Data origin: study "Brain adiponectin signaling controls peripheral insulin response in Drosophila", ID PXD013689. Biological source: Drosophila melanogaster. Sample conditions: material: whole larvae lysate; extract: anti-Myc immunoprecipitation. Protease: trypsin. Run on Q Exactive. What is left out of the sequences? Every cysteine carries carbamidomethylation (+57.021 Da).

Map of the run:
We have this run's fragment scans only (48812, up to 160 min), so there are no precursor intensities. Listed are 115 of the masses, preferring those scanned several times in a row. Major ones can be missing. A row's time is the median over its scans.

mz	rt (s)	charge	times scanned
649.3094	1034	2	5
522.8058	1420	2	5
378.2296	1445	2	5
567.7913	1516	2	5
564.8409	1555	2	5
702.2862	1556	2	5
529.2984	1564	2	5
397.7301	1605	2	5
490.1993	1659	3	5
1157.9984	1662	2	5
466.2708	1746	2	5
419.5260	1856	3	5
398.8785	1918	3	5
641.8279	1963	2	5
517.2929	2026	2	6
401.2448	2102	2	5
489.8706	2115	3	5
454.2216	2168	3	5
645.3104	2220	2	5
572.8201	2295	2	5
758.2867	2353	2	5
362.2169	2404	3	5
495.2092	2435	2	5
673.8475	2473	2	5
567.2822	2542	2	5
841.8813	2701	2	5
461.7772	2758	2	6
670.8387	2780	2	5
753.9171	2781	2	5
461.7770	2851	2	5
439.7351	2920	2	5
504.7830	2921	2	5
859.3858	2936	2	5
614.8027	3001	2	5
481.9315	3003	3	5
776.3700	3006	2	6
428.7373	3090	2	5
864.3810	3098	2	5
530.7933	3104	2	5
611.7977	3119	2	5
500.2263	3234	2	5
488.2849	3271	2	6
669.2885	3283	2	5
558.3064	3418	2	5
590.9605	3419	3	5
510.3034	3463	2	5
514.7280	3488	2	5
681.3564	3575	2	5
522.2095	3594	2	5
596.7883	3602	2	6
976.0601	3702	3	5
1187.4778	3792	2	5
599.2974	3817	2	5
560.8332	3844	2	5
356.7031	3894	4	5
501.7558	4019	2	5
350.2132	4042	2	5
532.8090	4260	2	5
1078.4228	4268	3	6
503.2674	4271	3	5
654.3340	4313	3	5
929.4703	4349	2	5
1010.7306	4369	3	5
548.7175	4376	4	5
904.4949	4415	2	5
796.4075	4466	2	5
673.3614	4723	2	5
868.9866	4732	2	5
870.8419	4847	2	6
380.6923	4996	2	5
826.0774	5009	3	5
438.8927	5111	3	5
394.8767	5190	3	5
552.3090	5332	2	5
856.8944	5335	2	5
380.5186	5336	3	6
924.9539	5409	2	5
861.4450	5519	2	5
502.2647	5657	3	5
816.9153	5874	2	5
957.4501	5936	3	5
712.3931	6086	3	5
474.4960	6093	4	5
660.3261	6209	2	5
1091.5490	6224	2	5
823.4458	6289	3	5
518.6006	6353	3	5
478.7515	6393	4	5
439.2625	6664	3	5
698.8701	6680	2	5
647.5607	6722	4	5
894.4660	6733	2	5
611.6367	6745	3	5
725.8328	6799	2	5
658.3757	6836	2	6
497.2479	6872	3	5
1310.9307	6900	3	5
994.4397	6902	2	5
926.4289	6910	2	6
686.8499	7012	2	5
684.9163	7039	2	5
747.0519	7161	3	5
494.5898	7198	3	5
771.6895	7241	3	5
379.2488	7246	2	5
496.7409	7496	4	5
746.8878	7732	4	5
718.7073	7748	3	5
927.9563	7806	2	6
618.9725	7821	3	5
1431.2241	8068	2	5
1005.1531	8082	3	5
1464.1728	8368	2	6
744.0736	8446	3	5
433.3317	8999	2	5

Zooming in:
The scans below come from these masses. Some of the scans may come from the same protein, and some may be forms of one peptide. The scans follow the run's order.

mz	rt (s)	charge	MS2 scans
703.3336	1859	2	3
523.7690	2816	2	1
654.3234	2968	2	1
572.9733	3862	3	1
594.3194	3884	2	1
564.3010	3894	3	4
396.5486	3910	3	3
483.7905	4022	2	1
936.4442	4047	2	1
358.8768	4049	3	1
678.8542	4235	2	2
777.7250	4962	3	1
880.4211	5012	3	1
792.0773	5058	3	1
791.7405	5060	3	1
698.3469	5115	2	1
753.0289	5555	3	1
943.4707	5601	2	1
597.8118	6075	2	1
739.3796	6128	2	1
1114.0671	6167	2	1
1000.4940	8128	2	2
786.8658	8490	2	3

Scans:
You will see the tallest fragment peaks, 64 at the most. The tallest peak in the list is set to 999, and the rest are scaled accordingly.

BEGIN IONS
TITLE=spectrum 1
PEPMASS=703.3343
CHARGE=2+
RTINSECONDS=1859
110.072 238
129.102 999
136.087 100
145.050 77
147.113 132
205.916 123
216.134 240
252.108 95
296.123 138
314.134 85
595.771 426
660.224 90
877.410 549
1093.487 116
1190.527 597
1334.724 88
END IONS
Peak assignments: 129.102 (y1-18), 1190.527 (y11), 877.410 (y8), 595.771 (y11(2+)), 216.134 (b2), 296.123 (int. PSE-18), 147.113 (y1), 1093.487 (y10), 314.134 (int. PSE)
First choice: SKPSEPSDQMTAK (confidence 90%)
Protein: Bent, isoform F (bt, D1YSG0)

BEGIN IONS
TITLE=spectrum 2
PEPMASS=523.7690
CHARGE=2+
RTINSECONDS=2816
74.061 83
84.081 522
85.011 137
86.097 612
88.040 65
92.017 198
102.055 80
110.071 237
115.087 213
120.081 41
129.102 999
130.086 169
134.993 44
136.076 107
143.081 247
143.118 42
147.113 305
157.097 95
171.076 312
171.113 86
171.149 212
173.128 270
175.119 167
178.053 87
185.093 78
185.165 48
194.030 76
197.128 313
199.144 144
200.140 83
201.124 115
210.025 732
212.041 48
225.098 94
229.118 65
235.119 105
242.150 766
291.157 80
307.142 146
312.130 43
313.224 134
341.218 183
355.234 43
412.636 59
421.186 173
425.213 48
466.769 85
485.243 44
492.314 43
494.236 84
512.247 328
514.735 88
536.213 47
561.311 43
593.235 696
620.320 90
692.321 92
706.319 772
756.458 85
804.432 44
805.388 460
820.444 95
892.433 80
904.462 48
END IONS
Peak assignments: 129.102 (y1-18), 706.319 (y6), 242.150 (b3), 593.235 (y5), 86.097 (immonium L/I), 84.081 (immonium K-17), 805.388 (y7), 147.113 (y1), 143.081 (b2), 115.087 (a2), 341.218 (b4), 421.186 (y3), 130.086 (y1-17), 307.142 (y2), 313.224 (a4), 88.040 (immonium D), 904.462 (y8), 536.213 (y4)
First choice: AAVVLGDNCK (confidence 99%)
Protein: Bent, isoform F (bt, D1YSG0)

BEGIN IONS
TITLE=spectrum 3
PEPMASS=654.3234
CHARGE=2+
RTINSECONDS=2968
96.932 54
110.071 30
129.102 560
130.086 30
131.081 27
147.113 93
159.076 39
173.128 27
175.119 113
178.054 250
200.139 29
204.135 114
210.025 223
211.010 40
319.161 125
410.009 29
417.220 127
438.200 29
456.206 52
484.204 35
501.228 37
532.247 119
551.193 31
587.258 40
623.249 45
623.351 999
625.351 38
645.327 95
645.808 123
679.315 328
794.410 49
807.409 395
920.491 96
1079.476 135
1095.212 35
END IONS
Peak assignments: 807.409 (y6), 679.315 (y5), 417.220 (y3), 645.808 (precursor-17(2+)), 532.247 (y4), 175.119 (y1), 920.491 (y7), 159.076 (b2), 501.228 (b5), 484.204 (b5-17), 131.081 (a2)
First choice: GTDNLKFDNQR (confidence 99%)
Protein: Bent, isoform F (bt, D1YSG0)

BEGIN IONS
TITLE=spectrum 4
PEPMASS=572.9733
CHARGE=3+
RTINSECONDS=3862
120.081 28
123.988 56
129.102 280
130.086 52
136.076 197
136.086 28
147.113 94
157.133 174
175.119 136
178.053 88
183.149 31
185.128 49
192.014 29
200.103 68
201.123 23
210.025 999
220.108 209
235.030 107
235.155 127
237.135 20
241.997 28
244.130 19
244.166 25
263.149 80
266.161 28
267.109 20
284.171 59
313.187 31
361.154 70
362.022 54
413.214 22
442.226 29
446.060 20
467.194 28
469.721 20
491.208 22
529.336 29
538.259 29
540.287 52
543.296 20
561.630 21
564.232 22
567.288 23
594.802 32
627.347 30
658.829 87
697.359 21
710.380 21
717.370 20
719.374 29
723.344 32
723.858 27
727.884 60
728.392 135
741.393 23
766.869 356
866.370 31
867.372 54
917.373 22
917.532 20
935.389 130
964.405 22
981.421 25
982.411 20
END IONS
Peak assignments: 129.102 (y1-18), 728.392 (y6), 235.155 (a2), 147.113 (y1), 263.149 (b2), 727.884 (y12(2+)), 284.171 (y2), 130.086 (y1-17), 627.347 (y5), 719.374 (y12-17(2+)), 266.161 (y2-18), 413.214 (y3), 710.380 (y6-18), 717.370 (b12(2+))
First choice: [Delta:H(2)C(2)]-VHLDKNQQTTIEHK (confidence 40%)
Protein: Small ribosomal subunit protein eS7 (RpS7, Q9VA91), if the peptide is right

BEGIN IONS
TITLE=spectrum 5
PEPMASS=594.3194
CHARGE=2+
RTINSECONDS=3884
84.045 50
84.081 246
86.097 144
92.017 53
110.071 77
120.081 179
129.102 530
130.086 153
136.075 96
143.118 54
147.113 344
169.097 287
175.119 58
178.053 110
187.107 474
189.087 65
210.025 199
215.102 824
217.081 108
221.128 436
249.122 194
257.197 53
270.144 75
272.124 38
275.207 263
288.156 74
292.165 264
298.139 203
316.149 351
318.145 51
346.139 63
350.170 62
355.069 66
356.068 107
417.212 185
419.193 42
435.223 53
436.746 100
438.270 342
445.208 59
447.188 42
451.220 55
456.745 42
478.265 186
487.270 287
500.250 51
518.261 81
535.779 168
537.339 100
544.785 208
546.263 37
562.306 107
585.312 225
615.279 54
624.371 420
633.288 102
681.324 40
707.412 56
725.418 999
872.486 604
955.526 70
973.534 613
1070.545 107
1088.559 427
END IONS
Peak assignments: 725.418 (y6), 215.102 (b2), 973.534 (y8), 872.486 (y7), 129.102 (y1-18), 187.107 (a2), 221.128 (int. TF-28), 1088.559 (y9), 624.371 (y5), 316.149 (b3), 147.113 (y1), 438.270 (y3), 487.270 (y8(2+)), 292.165 (int. YK), 275.207 (y2), 84.081 (immonium K-17), 585.312 (precursor-18(2+)), 544.785 (y9(2+)), 298.139 (b3-18), 249.122 (int. TF), 478.265 (y8-18(2+)), 120.081 (immonium F), 535.779 (y9-18(2+)), 130.086 (y1-17), 217.081 (int. DT), 1070.545 (y9-18), 633.288 (b6-18), 537.339 (y4), 436.746 (y7(2+)), 136.075 (immonium Y), 288.156 (a3), 955.526 (y8-18), 189.087 (int. TS), 350.170 (int. TFT), 445.208 (b4-18), 707.412 (y6-18), 451.220 (int. TSVY), 257.197 (y2-18), 435.223 (int. FTSV)
First choice: VDTFTSVYKK (confidence 99%)
Protein: Small ribosomal subunit protein eS7 (RpS7, Q9VA91)

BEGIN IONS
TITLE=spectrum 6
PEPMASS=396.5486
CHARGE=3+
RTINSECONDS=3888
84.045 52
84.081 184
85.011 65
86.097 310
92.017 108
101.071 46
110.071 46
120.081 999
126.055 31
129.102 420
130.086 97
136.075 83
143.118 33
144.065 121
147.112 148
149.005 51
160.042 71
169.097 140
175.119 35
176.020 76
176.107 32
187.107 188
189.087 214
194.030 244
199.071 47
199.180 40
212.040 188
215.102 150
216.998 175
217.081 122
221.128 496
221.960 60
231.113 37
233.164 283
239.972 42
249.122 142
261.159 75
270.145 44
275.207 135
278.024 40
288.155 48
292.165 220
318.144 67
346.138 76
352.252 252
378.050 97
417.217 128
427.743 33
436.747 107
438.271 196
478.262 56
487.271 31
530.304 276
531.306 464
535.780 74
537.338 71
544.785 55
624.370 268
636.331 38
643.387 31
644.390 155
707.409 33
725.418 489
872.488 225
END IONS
The same neutral mass as scan 5, at another charge and at about the same time. Recurring here: scan 5's y3, y4, y5, y6, y7, y7(2+), y8(2+) and y9(2+).
Peak assignments: 120.081 (immonium F), 725.418 (y6), 129.102 (y1-18), 624.370 (y5), 872.488 (y7), 438.271 (y3), 187.107 (a2), 84.081 (immonium K-17), 215.102 (b2), 147.112 (y1), 275.207 (y2), 436.747 (y7(2+)), 130.086 (y1-17), 136.075 (immonium Y), 535.780 (y9-18(2+)), 537.338 (y4), 478.262 (y8-18(2+)), 544.785 (y9(2+)), 288.155 (a3), 427.743 (y7-18(2+)), 707.409 (y6-18), 487.271 (y8(2+))
First choice: VDTFTSVYKK (confidence 99%)
Protein: Small ribosomal subunit protein eS7 (RpS7, Q9VA91)

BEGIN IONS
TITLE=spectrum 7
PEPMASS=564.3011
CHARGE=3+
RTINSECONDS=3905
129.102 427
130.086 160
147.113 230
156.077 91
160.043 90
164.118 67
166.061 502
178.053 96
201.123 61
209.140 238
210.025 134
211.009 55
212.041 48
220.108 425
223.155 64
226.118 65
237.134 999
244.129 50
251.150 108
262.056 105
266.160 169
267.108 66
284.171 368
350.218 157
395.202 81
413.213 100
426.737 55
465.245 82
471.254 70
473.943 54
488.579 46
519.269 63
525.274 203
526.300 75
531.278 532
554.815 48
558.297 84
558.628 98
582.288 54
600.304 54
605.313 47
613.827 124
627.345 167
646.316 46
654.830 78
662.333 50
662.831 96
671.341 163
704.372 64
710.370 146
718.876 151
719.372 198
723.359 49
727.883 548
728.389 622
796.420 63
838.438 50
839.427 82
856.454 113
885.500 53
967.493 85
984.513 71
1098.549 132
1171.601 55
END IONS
Peak assignments: 237.134 (b2), 728.389 (y6), 727.883 (y12(2+)), 531.278 (y13(3+)), 129.102 (y1-18), 284.171 (y2), 209.140 (a2), 147.113 (y1), 719.372 (y12-17(2+)), 266.160 (y2-18), 627.345 (y5), 671.341 (y11(2+)), 130.086 (y1-17), 350.218 (b3), 718.876 (y12-18(2+)), 1098.549 (y9), 613.827 (y10(2+)), 856.454 (y7), 251.150 (int. HL), 413.213 (y3), 558.628 (precursor-17(3+)), 662.831 (y11-17(2+)), 967.493 (y8-17), 558.297 (precursor-18(3+)), 839.427 (y7-17), 465.245 (b4), 395.202 (y3-18), 526.300 (y4), 984.513 (y8), 471.254 (int. LDKN), 267.108 (int. EH), 223.155 (int. HL-28), 838.438 (y7-18), 244.129 (int. DK), 662.333 (y11-18(2+)), 605.313 (y10-17(2+))
First choice: VHLDKNQQTTIEHK (confidence 99%)
Protein: Small ribosomal subunit protein eS7 (RpS7, Q9VA91)

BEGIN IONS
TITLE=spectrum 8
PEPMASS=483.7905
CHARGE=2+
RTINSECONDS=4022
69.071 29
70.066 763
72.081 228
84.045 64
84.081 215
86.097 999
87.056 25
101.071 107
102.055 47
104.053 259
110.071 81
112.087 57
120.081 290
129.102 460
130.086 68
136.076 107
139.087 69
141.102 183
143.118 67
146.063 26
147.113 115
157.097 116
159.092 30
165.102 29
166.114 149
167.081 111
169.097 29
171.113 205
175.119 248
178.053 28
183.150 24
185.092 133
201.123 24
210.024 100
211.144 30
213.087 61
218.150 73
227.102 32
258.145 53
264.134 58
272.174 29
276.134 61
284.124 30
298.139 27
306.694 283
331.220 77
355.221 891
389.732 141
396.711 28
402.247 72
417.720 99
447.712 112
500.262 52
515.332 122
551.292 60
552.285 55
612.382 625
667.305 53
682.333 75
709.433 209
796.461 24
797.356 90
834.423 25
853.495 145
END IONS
Peak assignments: 86.097 (immonium L/I), 355.221 (y6(2+)), 70.066 (immonium P), 612.382 (y5), 306.694 (y5(2+)), 175.119 (y1), 709.433 (y6), 171.113 (b2), 853.495 (y8), 389.732 (y7-18(2+)), 185.092 (int. SP), 515.332 (y4), 157.097 (int. SP-28), 167.081 (int. SP-18), 402.247 (y3), 143.118 (a2), 112.087 (immonium R-17), 258.145 (b3), 211.144 (int. PI), 87.056 (immonium N), 796.461 (y7), 183.150 (int. PI-28)
First choice: IGSPPIINR (confidence 99%)
Protein: Bent, isoform F (bt, D1YSG0)

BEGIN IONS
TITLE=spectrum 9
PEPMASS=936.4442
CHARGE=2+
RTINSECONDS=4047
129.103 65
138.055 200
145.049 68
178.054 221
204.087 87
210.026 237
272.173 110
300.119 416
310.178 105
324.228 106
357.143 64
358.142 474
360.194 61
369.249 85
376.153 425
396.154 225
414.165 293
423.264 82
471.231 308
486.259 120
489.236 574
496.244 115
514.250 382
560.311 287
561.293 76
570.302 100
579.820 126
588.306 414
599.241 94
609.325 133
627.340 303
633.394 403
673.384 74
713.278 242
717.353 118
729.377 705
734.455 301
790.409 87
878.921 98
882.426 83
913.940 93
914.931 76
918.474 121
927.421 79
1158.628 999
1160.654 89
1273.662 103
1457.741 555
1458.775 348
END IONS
Peak assignments: 1158.628 (y10), 729.377 (y13(2+)), 1457.741 (y13), 300.119 (int. PSD), 414.165 (b5), 713.278 (b8), 396.154 (b5-18), 579.820 (y10(2+)), 486.259 (int. PSSTI), 272.173 (y2), 1273.662 (y11), 878.921 (y16(2+)), 673.384 (y5), 357.143 (int. GPSD)
First choice: GGPSDPSDPSSTIICKPR selected as M+1 (confidence 80%)
Protein: Bent, isoform F (bt, D1YSG0), if the peptide is right

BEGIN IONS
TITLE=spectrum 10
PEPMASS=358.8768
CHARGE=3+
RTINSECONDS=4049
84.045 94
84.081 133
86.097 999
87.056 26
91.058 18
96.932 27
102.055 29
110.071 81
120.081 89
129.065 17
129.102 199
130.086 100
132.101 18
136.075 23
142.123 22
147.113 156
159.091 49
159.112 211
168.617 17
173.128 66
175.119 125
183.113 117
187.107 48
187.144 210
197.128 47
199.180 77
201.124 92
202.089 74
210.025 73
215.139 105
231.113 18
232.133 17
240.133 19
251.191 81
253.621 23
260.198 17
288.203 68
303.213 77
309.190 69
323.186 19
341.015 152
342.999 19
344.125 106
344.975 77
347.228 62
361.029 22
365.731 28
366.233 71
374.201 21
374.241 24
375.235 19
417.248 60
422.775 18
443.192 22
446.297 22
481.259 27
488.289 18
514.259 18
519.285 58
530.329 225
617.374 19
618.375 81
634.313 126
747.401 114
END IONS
Peak assignments: 86.097 (immonium L/I), 187.144 (a2), 129.102 (y1-18), 147.113 (y1), 84.081 (immonium K-17), 634.313 (y5), 747.401 (y6), 215.139 (b2), 130.086 (y1-17), 303.213 (y2), 519.285 (y4), 197.128 (b2-18), 374.201 (y6(2+))
First choice: LTLLDTDRK (confidence 99%)
Protein: Bent, isoform F (bt, D1YSG0)

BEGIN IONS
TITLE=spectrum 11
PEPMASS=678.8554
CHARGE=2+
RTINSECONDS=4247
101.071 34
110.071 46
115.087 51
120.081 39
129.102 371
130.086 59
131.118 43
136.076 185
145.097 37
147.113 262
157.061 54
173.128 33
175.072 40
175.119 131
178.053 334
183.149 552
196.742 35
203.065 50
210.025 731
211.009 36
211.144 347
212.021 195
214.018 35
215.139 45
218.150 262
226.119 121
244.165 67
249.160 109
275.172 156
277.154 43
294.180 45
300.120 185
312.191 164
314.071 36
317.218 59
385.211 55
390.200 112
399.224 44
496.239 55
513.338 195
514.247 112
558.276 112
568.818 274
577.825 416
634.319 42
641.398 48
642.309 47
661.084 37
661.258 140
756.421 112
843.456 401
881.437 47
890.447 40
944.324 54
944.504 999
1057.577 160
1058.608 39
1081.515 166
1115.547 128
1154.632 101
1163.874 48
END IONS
Peak assignments: 944.504 (y9), 183.149 (int. PL-28), 577.825 (y11(2+)), 843.456 (y8), 129.102 (y1-18), 211.144 (int. PL), 568.818 (y11-18(2+)), 218.150 (y2), 147.113 (y1), 513.338 (y5), 300.120 (b3), 312.191 (int. PLT), 1057.577 (y10), 226.119 (int. QP), 756.421 (y7), 514.247 (b5), 1154.632 (y11), 317.218 (y3), 130.086 (y1-17), 496.239 (b5-18), 203.065 (b2), 641.398 (y6), 642.309 (int. PLTSDQ), 215.139 (int. LT), 294.180 (int. PLT-18), 399.224 (int. PLTS), 175.072 (a2), 101.071 (immonium Q)
First choice: SDPLTSDQPVVAK (confidence 99%)
Protein: Bent, isoform F (bt, D1YSG0)

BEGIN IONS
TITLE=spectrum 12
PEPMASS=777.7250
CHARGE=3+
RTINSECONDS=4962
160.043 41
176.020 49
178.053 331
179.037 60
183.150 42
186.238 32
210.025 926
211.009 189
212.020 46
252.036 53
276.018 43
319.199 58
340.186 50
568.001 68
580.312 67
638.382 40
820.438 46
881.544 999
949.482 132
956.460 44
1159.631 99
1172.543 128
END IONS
Peak assignments: 949.482 (y9), 1172.543 (b11), 1159.631 (y11), 580.312 (y11(2+)), 319.199 (y3), 820.438 (y8), 956.460 (b9)
First choice: VKAVNEEGESEPLETESAITAK (confidence 60%)
Protein: Bent, isoform F (bt, D1YSG0), if the peptide is right

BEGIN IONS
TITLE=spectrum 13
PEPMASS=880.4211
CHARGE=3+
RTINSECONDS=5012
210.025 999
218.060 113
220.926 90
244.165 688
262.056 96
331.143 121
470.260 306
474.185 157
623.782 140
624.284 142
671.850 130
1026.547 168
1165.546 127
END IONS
Peak assignments: 244.165 (y2), 470.260 (y4), 474.185 (b4), 1165.546 (y11)
First choice: DTQEVKESSVELQDSAGHEVPEPK selected as M+1 (confidence 60%)
Protein: Bent, isoform F (bt, D1YSG0), if the peptide is right

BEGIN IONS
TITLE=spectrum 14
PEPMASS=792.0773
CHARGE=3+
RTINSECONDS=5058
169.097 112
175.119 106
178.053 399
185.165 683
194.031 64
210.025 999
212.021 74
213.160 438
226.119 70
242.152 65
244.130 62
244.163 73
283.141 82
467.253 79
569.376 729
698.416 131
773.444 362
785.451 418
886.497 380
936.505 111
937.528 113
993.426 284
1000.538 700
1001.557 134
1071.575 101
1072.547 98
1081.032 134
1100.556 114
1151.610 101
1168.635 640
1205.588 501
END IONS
Peak assignments: 569.376 (y5), 1000.538 (y9), 185.165 (a2), 1168.635 (y11), 1205.588 (b11), 213.160 (b2), 785.451 (y7), 886.497 (y8), 1081.032 (y20(2+)), 698.416 (y6), 169.097 (int. PA), 175.119 (y1), 1071.575 (y10), 1151.610 (y11-17), 1072.547 (b10-18), 283.141 (int. PAN)
First choice: VIAENKYGQSDPANTSEPILAR selected as M+1 (confidence 90%)
Protein: Bent, isoform F (bt, D1YSG0)

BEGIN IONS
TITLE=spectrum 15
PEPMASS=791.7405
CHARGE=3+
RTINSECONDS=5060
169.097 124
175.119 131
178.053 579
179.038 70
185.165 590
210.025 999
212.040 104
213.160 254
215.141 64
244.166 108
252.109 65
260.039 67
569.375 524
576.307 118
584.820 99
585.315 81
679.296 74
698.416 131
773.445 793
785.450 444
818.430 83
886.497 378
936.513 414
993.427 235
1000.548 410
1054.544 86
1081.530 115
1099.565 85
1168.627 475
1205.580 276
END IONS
Peak assignments: 185.165 (a2), 569.375 (y5), 1168.627 (y11), 785.450 (y7), 1000.548 (y9), 886.497 (y8), 1205.580 (b11), 213.160 (b2), 698.416 (y6), 175.119 (y1), 169.097 (int. PA), 576.307 (y11-17(2+)), 584.820 (y11(2+)), 1054.544 (y10-17), 818.430 (b7)
First choice: VIAENKYGQSDPANTSEPILAR (confidence 90%)
Protein: Bent, isoform F (bt, D1YSG0)

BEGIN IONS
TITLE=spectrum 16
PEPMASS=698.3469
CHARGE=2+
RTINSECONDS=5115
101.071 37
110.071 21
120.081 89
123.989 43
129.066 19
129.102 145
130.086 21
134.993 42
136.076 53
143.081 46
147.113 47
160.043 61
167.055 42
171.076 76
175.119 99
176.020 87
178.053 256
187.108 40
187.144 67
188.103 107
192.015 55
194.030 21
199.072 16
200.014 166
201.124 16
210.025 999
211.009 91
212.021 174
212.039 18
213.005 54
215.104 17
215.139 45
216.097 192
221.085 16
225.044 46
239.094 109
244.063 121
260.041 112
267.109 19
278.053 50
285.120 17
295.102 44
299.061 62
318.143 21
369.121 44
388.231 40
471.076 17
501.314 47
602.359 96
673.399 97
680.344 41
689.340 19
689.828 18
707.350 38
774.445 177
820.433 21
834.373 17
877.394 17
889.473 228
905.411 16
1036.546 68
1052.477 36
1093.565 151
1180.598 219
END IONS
Peak assignments: 889.473 (y8), 1180.598 (y11), 216.097 (b2), 774.445 (y7), 1093.565 (y10), 188.103 (a2), 175.119 (y1), 673.399 (y6), 602.359 (y5), 120.081 (immonium F), 1036.546 (y9), 501.314 (y4), 388.231 (y3), 689.340 (precursor-18(2+)), 689.828 (precursor-17(2+)), 285.120 (b3-18), 199.072 (b2-17)
First choice: NTSGFDTATINVR (confidence 99%)
Protein: Bent, isoform F (bt, D1YSG0)

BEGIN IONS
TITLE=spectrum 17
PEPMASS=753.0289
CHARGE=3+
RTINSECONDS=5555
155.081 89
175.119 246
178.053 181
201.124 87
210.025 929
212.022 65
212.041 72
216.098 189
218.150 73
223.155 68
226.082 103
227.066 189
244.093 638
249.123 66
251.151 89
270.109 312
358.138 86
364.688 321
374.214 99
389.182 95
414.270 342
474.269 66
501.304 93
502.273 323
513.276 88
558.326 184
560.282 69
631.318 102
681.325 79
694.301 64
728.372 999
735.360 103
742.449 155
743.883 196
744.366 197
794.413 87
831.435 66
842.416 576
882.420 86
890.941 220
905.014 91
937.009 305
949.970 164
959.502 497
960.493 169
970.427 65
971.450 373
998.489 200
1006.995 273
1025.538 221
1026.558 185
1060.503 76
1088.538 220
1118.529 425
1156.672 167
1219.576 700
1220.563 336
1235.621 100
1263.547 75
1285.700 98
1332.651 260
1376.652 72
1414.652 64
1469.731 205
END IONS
Peak assignments: none
First choice: unknown

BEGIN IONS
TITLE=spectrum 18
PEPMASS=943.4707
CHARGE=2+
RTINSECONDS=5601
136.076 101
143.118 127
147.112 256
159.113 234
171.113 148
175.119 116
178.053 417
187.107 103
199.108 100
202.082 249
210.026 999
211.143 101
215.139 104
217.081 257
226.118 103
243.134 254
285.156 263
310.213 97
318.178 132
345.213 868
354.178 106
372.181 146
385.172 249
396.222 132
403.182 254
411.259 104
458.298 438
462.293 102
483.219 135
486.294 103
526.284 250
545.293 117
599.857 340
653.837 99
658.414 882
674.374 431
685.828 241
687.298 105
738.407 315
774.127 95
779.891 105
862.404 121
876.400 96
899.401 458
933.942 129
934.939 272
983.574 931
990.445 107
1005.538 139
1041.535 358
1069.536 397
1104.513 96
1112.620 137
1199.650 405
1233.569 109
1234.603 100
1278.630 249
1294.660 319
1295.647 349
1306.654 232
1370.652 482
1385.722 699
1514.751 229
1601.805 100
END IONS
Peak assignments: 983.574 (y9), 345.213 (y3), 1385.722 (y13), 458.298 (y4), 674.374 (y6), 1199.650 (y11), 285.156 (b3), 147.112 (y1), 526.284 (int. PLVTD), 1514.751 (y14), 171.113 (b2), 372.181 (b4), 1112.620 (y10), 483.219 (b5-18), 143.118 (a2), 354.178 (b4-18), 687.298 (b7), 411.259 (int. PLVT), 1601.805 (y15), 310.213 (int. PLV)
First choice: AVNSEGESEPLVTDIPTK (confidence 99%)
Protein: Bent, isoform F (bt, D1YSG0)

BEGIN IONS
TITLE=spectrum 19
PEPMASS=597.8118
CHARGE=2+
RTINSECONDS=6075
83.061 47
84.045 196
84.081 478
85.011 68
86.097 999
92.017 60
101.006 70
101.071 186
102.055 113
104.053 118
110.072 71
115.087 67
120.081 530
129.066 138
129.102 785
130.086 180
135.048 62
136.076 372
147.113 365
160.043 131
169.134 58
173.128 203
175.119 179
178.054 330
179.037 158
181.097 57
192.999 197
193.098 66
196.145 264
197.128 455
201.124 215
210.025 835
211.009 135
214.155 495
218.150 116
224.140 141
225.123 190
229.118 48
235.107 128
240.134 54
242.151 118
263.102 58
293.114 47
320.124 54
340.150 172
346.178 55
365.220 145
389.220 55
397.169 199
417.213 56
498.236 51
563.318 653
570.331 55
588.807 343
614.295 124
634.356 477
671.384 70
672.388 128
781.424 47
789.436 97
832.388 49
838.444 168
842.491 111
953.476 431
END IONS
Peak assignments: 86.097 (immonium L/I), 129.102 (y1-18), 563.318 (y5), 120.081 (immonium F), 214.155 (a2), 84.081 (immonium K-17), 634.356 (y6), 953.476 (y9), 147.113 (y1), 588.807 (precursor-18(2+)), 201.124 (y2-17), 397.169 (b4-17), 84.045 (immonium Q-17), 225.123 (b2-17), 101.071 (a1), 130.086 (y1-17), 340.150 (b3-17), 838.444 (y8), 365.220 (y3), 224.140 (b2-18), 614.295 (b6-18), 242.151 (b2), 218.150 (y2), 417.213 (int. FAPT), 346.178 (int. PTF), 320.124 (int. DGF), 229.118 (int. ID), 781.424 (y7)
First choice: QIDGFAPTFAK (confidence 99%)
Protein: Bent, isoform F (bt, D1YSG0)

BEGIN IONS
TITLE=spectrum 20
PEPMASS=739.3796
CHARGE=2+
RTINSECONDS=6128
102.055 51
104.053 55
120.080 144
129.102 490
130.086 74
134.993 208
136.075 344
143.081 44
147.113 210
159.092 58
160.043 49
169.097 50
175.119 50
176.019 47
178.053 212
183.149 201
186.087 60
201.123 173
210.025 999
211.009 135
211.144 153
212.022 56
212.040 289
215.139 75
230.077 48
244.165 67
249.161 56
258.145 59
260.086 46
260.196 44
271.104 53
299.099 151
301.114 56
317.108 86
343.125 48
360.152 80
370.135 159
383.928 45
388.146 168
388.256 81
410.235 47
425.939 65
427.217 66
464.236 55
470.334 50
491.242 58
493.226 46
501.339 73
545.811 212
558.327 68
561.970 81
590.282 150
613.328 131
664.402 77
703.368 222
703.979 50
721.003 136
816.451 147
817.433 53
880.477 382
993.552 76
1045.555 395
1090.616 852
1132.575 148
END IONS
Peak assignments: 1090.616 (y9), 129.102 (y1-18), 880.477 (y7), 136.075 (immonium Y), 703.368 (int. PISEYI), 545.811 (y9(2+)), 147.113 (y1), 388.146 (b5), 370.135 (b5-18), 299.099 (b4-18), 590.282 (int. PISEY), 317.108 (b4), 388.256 (y3), 360.152 (a5), 664.402 (y5), 993.552 (y8), 130.086 (y1-17), 501.339 (y4), 427.217 (int. PISE), 186.087 (int. GGA), 258.145 (y2-17), 301.114 (int. DGGA), 102.055 (immonium E), 230.077 (int. DGG), 493.226 (int. ISEY), 260.086 (b3)
First choice: SDGGAPISEYIIQK (confidence 99%)
Protein: Bent, isoform F (bt, D1YSG0)

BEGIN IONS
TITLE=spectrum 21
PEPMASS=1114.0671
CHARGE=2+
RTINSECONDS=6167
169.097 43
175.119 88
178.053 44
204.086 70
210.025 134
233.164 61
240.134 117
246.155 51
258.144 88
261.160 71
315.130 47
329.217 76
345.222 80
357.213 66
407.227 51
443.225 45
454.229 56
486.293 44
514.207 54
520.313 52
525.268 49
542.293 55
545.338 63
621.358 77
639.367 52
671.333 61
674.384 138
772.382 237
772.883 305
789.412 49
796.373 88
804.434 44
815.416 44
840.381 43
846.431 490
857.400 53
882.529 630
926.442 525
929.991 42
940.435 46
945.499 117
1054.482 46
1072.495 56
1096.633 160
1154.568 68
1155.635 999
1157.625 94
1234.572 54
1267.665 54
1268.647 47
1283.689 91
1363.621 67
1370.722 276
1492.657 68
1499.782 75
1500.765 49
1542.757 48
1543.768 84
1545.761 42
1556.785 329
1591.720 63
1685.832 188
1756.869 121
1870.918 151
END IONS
Peak assignments: 1155.635 (y11), 846.431 (y8), 1556.785 (y15), 1370.722 (y13), 772.382 (y7-17), 1685.832 (y16), 1870.918 (y18), 674.384 (y6), 1756.869 (y17), 240.134 (b3-18), 945.499 (y9), 1283.689 (y12), 175.119 (y1), 258.144 (b3), 345.222 (y3), 329.217 (a4), 1499.782 (y14), 357.213 (b4), 545.338 (y5), 671.333 (b7), 454.229 (b5-17), 1072.495 (b11), 542.293 (b6), 857.400 (b9), 246.155 (y2), 789.412 (y7), 525.268 (b6-17), 315.130 (int. NAE), 1054.482 (b11-18), 169.097 (b2-18), 840.381 (b9-17)
First choice: VSAVNAEGESQPLVGDESIVAR (confidence 99%)
Protein: Bent, isoform F (bt, D1YSG0)

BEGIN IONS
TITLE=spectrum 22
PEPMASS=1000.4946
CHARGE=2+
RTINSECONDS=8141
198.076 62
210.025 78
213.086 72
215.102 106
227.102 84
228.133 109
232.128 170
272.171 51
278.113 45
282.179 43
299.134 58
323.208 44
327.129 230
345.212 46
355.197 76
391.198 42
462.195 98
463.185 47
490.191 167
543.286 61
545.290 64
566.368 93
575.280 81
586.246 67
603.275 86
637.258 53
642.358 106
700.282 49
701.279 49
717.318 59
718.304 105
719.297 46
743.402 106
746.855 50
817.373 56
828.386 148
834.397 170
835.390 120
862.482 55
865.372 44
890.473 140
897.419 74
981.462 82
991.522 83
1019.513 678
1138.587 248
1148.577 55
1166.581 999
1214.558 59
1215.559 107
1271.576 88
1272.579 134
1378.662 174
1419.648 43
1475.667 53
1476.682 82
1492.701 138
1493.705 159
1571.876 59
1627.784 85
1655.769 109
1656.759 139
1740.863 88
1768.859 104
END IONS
Peak assignments: 1166.581 (b10), 1019.513 (b9), 1138.587 (a10), 327.129 (int. PDN), 1378.662 (b12), 232.128 (y2), 834.397 (y7), 490.191 (int. PDNY), 1493.705 (b13 isotope), 828.386 (b14(2+)), 890.473 (b8), 1656.759 (b14 isotope), 1492.701 (b13), 228.133 (int. LN), 1655.769 (b14), 743.402 (b7), 642.358 (b6), 215.102 (y2-17), 1768.859 (b15), 1740.863 (a15), 603.275 (int. PDNYL), 991.522 (a9), 981.462 (y8), 1476.682 (b13-17 isotope), 575.280 (b10-17(2+)), 213.086 (int. PD), 543.286 (b5), 717.318 (int. PDNYLN), 817.373 (y7-17), 1148.577 (b10-18), 1475.667 (b13-17), 746.855 (b13(2+)), 345.212 (y3), 278.113 (int. NY), 391.198 (int. NYL)
First choice: LTGRDVTFEFPDNYLNV (confidence 99%)
Protein: Small ribosomal subunit protein eS7 (RpS7, Q9VA91)

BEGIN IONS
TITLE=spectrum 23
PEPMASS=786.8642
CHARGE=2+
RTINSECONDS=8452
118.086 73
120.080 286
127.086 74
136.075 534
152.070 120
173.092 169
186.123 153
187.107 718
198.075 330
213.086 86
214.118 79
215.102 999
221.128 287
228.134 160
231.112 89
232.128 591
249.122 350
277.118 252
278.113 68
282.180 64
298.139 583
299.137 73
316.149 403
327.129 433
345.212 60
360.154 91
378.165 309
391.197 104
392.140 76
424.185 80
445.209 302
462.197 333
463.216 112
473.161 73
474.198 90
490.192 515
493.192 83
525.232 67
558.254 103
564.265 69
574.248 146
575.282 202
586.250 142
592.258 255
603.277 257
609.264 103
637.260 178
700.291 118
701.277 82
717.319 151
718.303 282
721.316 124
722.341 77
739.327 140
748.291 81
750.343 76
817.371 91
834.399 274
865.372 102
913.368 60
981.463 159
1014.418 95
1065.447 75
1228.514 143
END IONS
Against scan 22, this peptide measures about 427.26 Da lighter. Recurring here: that scan's y2, y3, y7 and y8. Moved by the same mass: that scan's b6 to 215.102 (b2 here), b7 to 316.149 (b3 here), b8 to 463.216 (b4 here), b9 to 592.258 (b5 here), b10 to 739.327 (b6 here).
Peak assignments: 215.102 (b2), 187.107 (a2), 232.128 (y2), 298.139 (b3-18), 136.075 (immonium Y), 490.192 (int. PDNY), 327.129 (int. PDN), 316.149 (b3), 249.122 (int. TF), 378.165 (int. TFE), 445.209 (b4-18), 221.128 (int. TF-28), 120.080 (immonium F), 834.399 (y7), 603.277 (int. PDNYL), 592.258 (b5), 277.118 (int. FE), 228.134 (int. LN), 981.463 (y8), 717.319 (int. PDNYLN), 574.248 (b5-18), 1228.514 (b10), 739.327 (b6), 721.316 (b6-18), 463.216 (b4), 391.197 (int. NYL), 360.154 (int. FPD), 817.371 (y7-17), 474.198 (int. FPDN), 231.112 (int. TF-18), 213.086 (int. PD), 424.185 (int. FEF), 214.118 (y2-18), 1065.447 (b9), 118.086 (y1), 564.265 (a5), 278.113 (int. NY), 525.232 (int. TFEF), 345.212 (y3)
First choice: DVTFEFPDNYLNV (confidence 99%)
Protein: Small ribosomal subunit protein eS7 (RpS7, Q9VA91)

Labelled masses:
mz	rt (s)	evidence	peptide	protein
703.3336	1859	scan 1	SKPSEPSDQMTAK	Bent, isoform F (D1YSG0)
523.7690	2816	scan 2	AAVVLGDNCK	Bent, isoform F (D1YSG0)
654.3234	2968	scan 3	GTDNLKFDNQR	Bent, isoform F (D1YSG0)
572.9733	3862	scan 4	[Delta:H(2)C(2)]-VHLDKNQQTTIEHK (only a guess)	RpS7, if the peptide is right
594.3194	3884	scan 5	VDTFTSVYKK	RpS7
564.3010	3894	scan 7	VHLDKNQQTTIEHK	RpS7
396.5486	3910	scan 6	VDTFTSVYKK	RpS7
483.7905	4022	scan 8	IGSPPIINR	Bent, isoform F (D1YSG0)
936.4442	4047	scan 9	GGPSDPSDPSSTIICKPR selected as M+1 (uncertain)	Bent, isoform F (D1YSG0), if the peptide is right
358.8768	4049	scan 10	LTLLDTDRK	Bent, isoform F (D1YSG0)
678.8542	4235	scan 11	SDPLTSDQPVVAK	Bent, isoform F (D1YSG0)
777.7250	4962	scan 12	VKAVNEEGESEPLETESAITAK (uncertain)	Bent, isoform F (D1YSG0), if the peptide is right
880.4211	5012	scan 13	DTQEVKESSVELQDSAGHEVPEPK selected as M+1 (uncertain)	Bent, isoform F (D1YSG0), if the peptide is right
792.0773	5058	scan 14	VIAENKYGQSDPANTSEPILAR selected as M+1	Bent, isoform F (D1YSG0)
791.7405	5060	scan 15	VIAENKYGQSDPANTSEPILAR	Bent, isoform F (D1YSG0)
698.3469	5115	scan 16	NTSGFDTATINVR	Bent, isoform F (D1YSG0)
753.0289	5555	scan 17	unknown	-
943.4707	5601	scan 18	AVNSEGESEPLVTDIPTK	Bent, isoform F (D1YSG0)
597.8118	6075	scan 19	QIDGFAPTFAK	Bent, isoform F (D1YSG0)
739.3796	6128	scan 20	SDGGAPISEYIIQK	Bent, isoform F (D1YSG0)
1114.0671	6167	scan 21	VSAVNAEGESQPLVGDESIVAR	Bent, isoform F (D1YSG0)
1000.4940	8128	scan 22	LTGRDVTFEFPDNYLNV	RpS7
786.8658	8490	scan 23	DVTFEFPDNYLNV	RpS7

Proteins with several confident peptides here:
- Scans 1, 2, 3, 8, 10, 11, 14, 15, 16, 18, 19, 20 and 21: 12 peptides of Bent, isoform F (bt, D1YSG0). These scans cover residues 113-123, 2341-2351, 3260-3268, 3964-3981, 4072-4084, 4852-4873, 5518-5527, 5789-5802, 6044-6056, 6637-6649, 6727-6748 and 7344-7352 of its 8933 residues. Scans 9, 12 and 13 may belong here too.
- Scans 5, 6, 7, 22 and 23: 4 peptides of Small ribosomal subunit protein eS7 (RpS7, Q9VA91). These scans cover residues 154-194 of its 194 residues. Scan 4 may belong here too.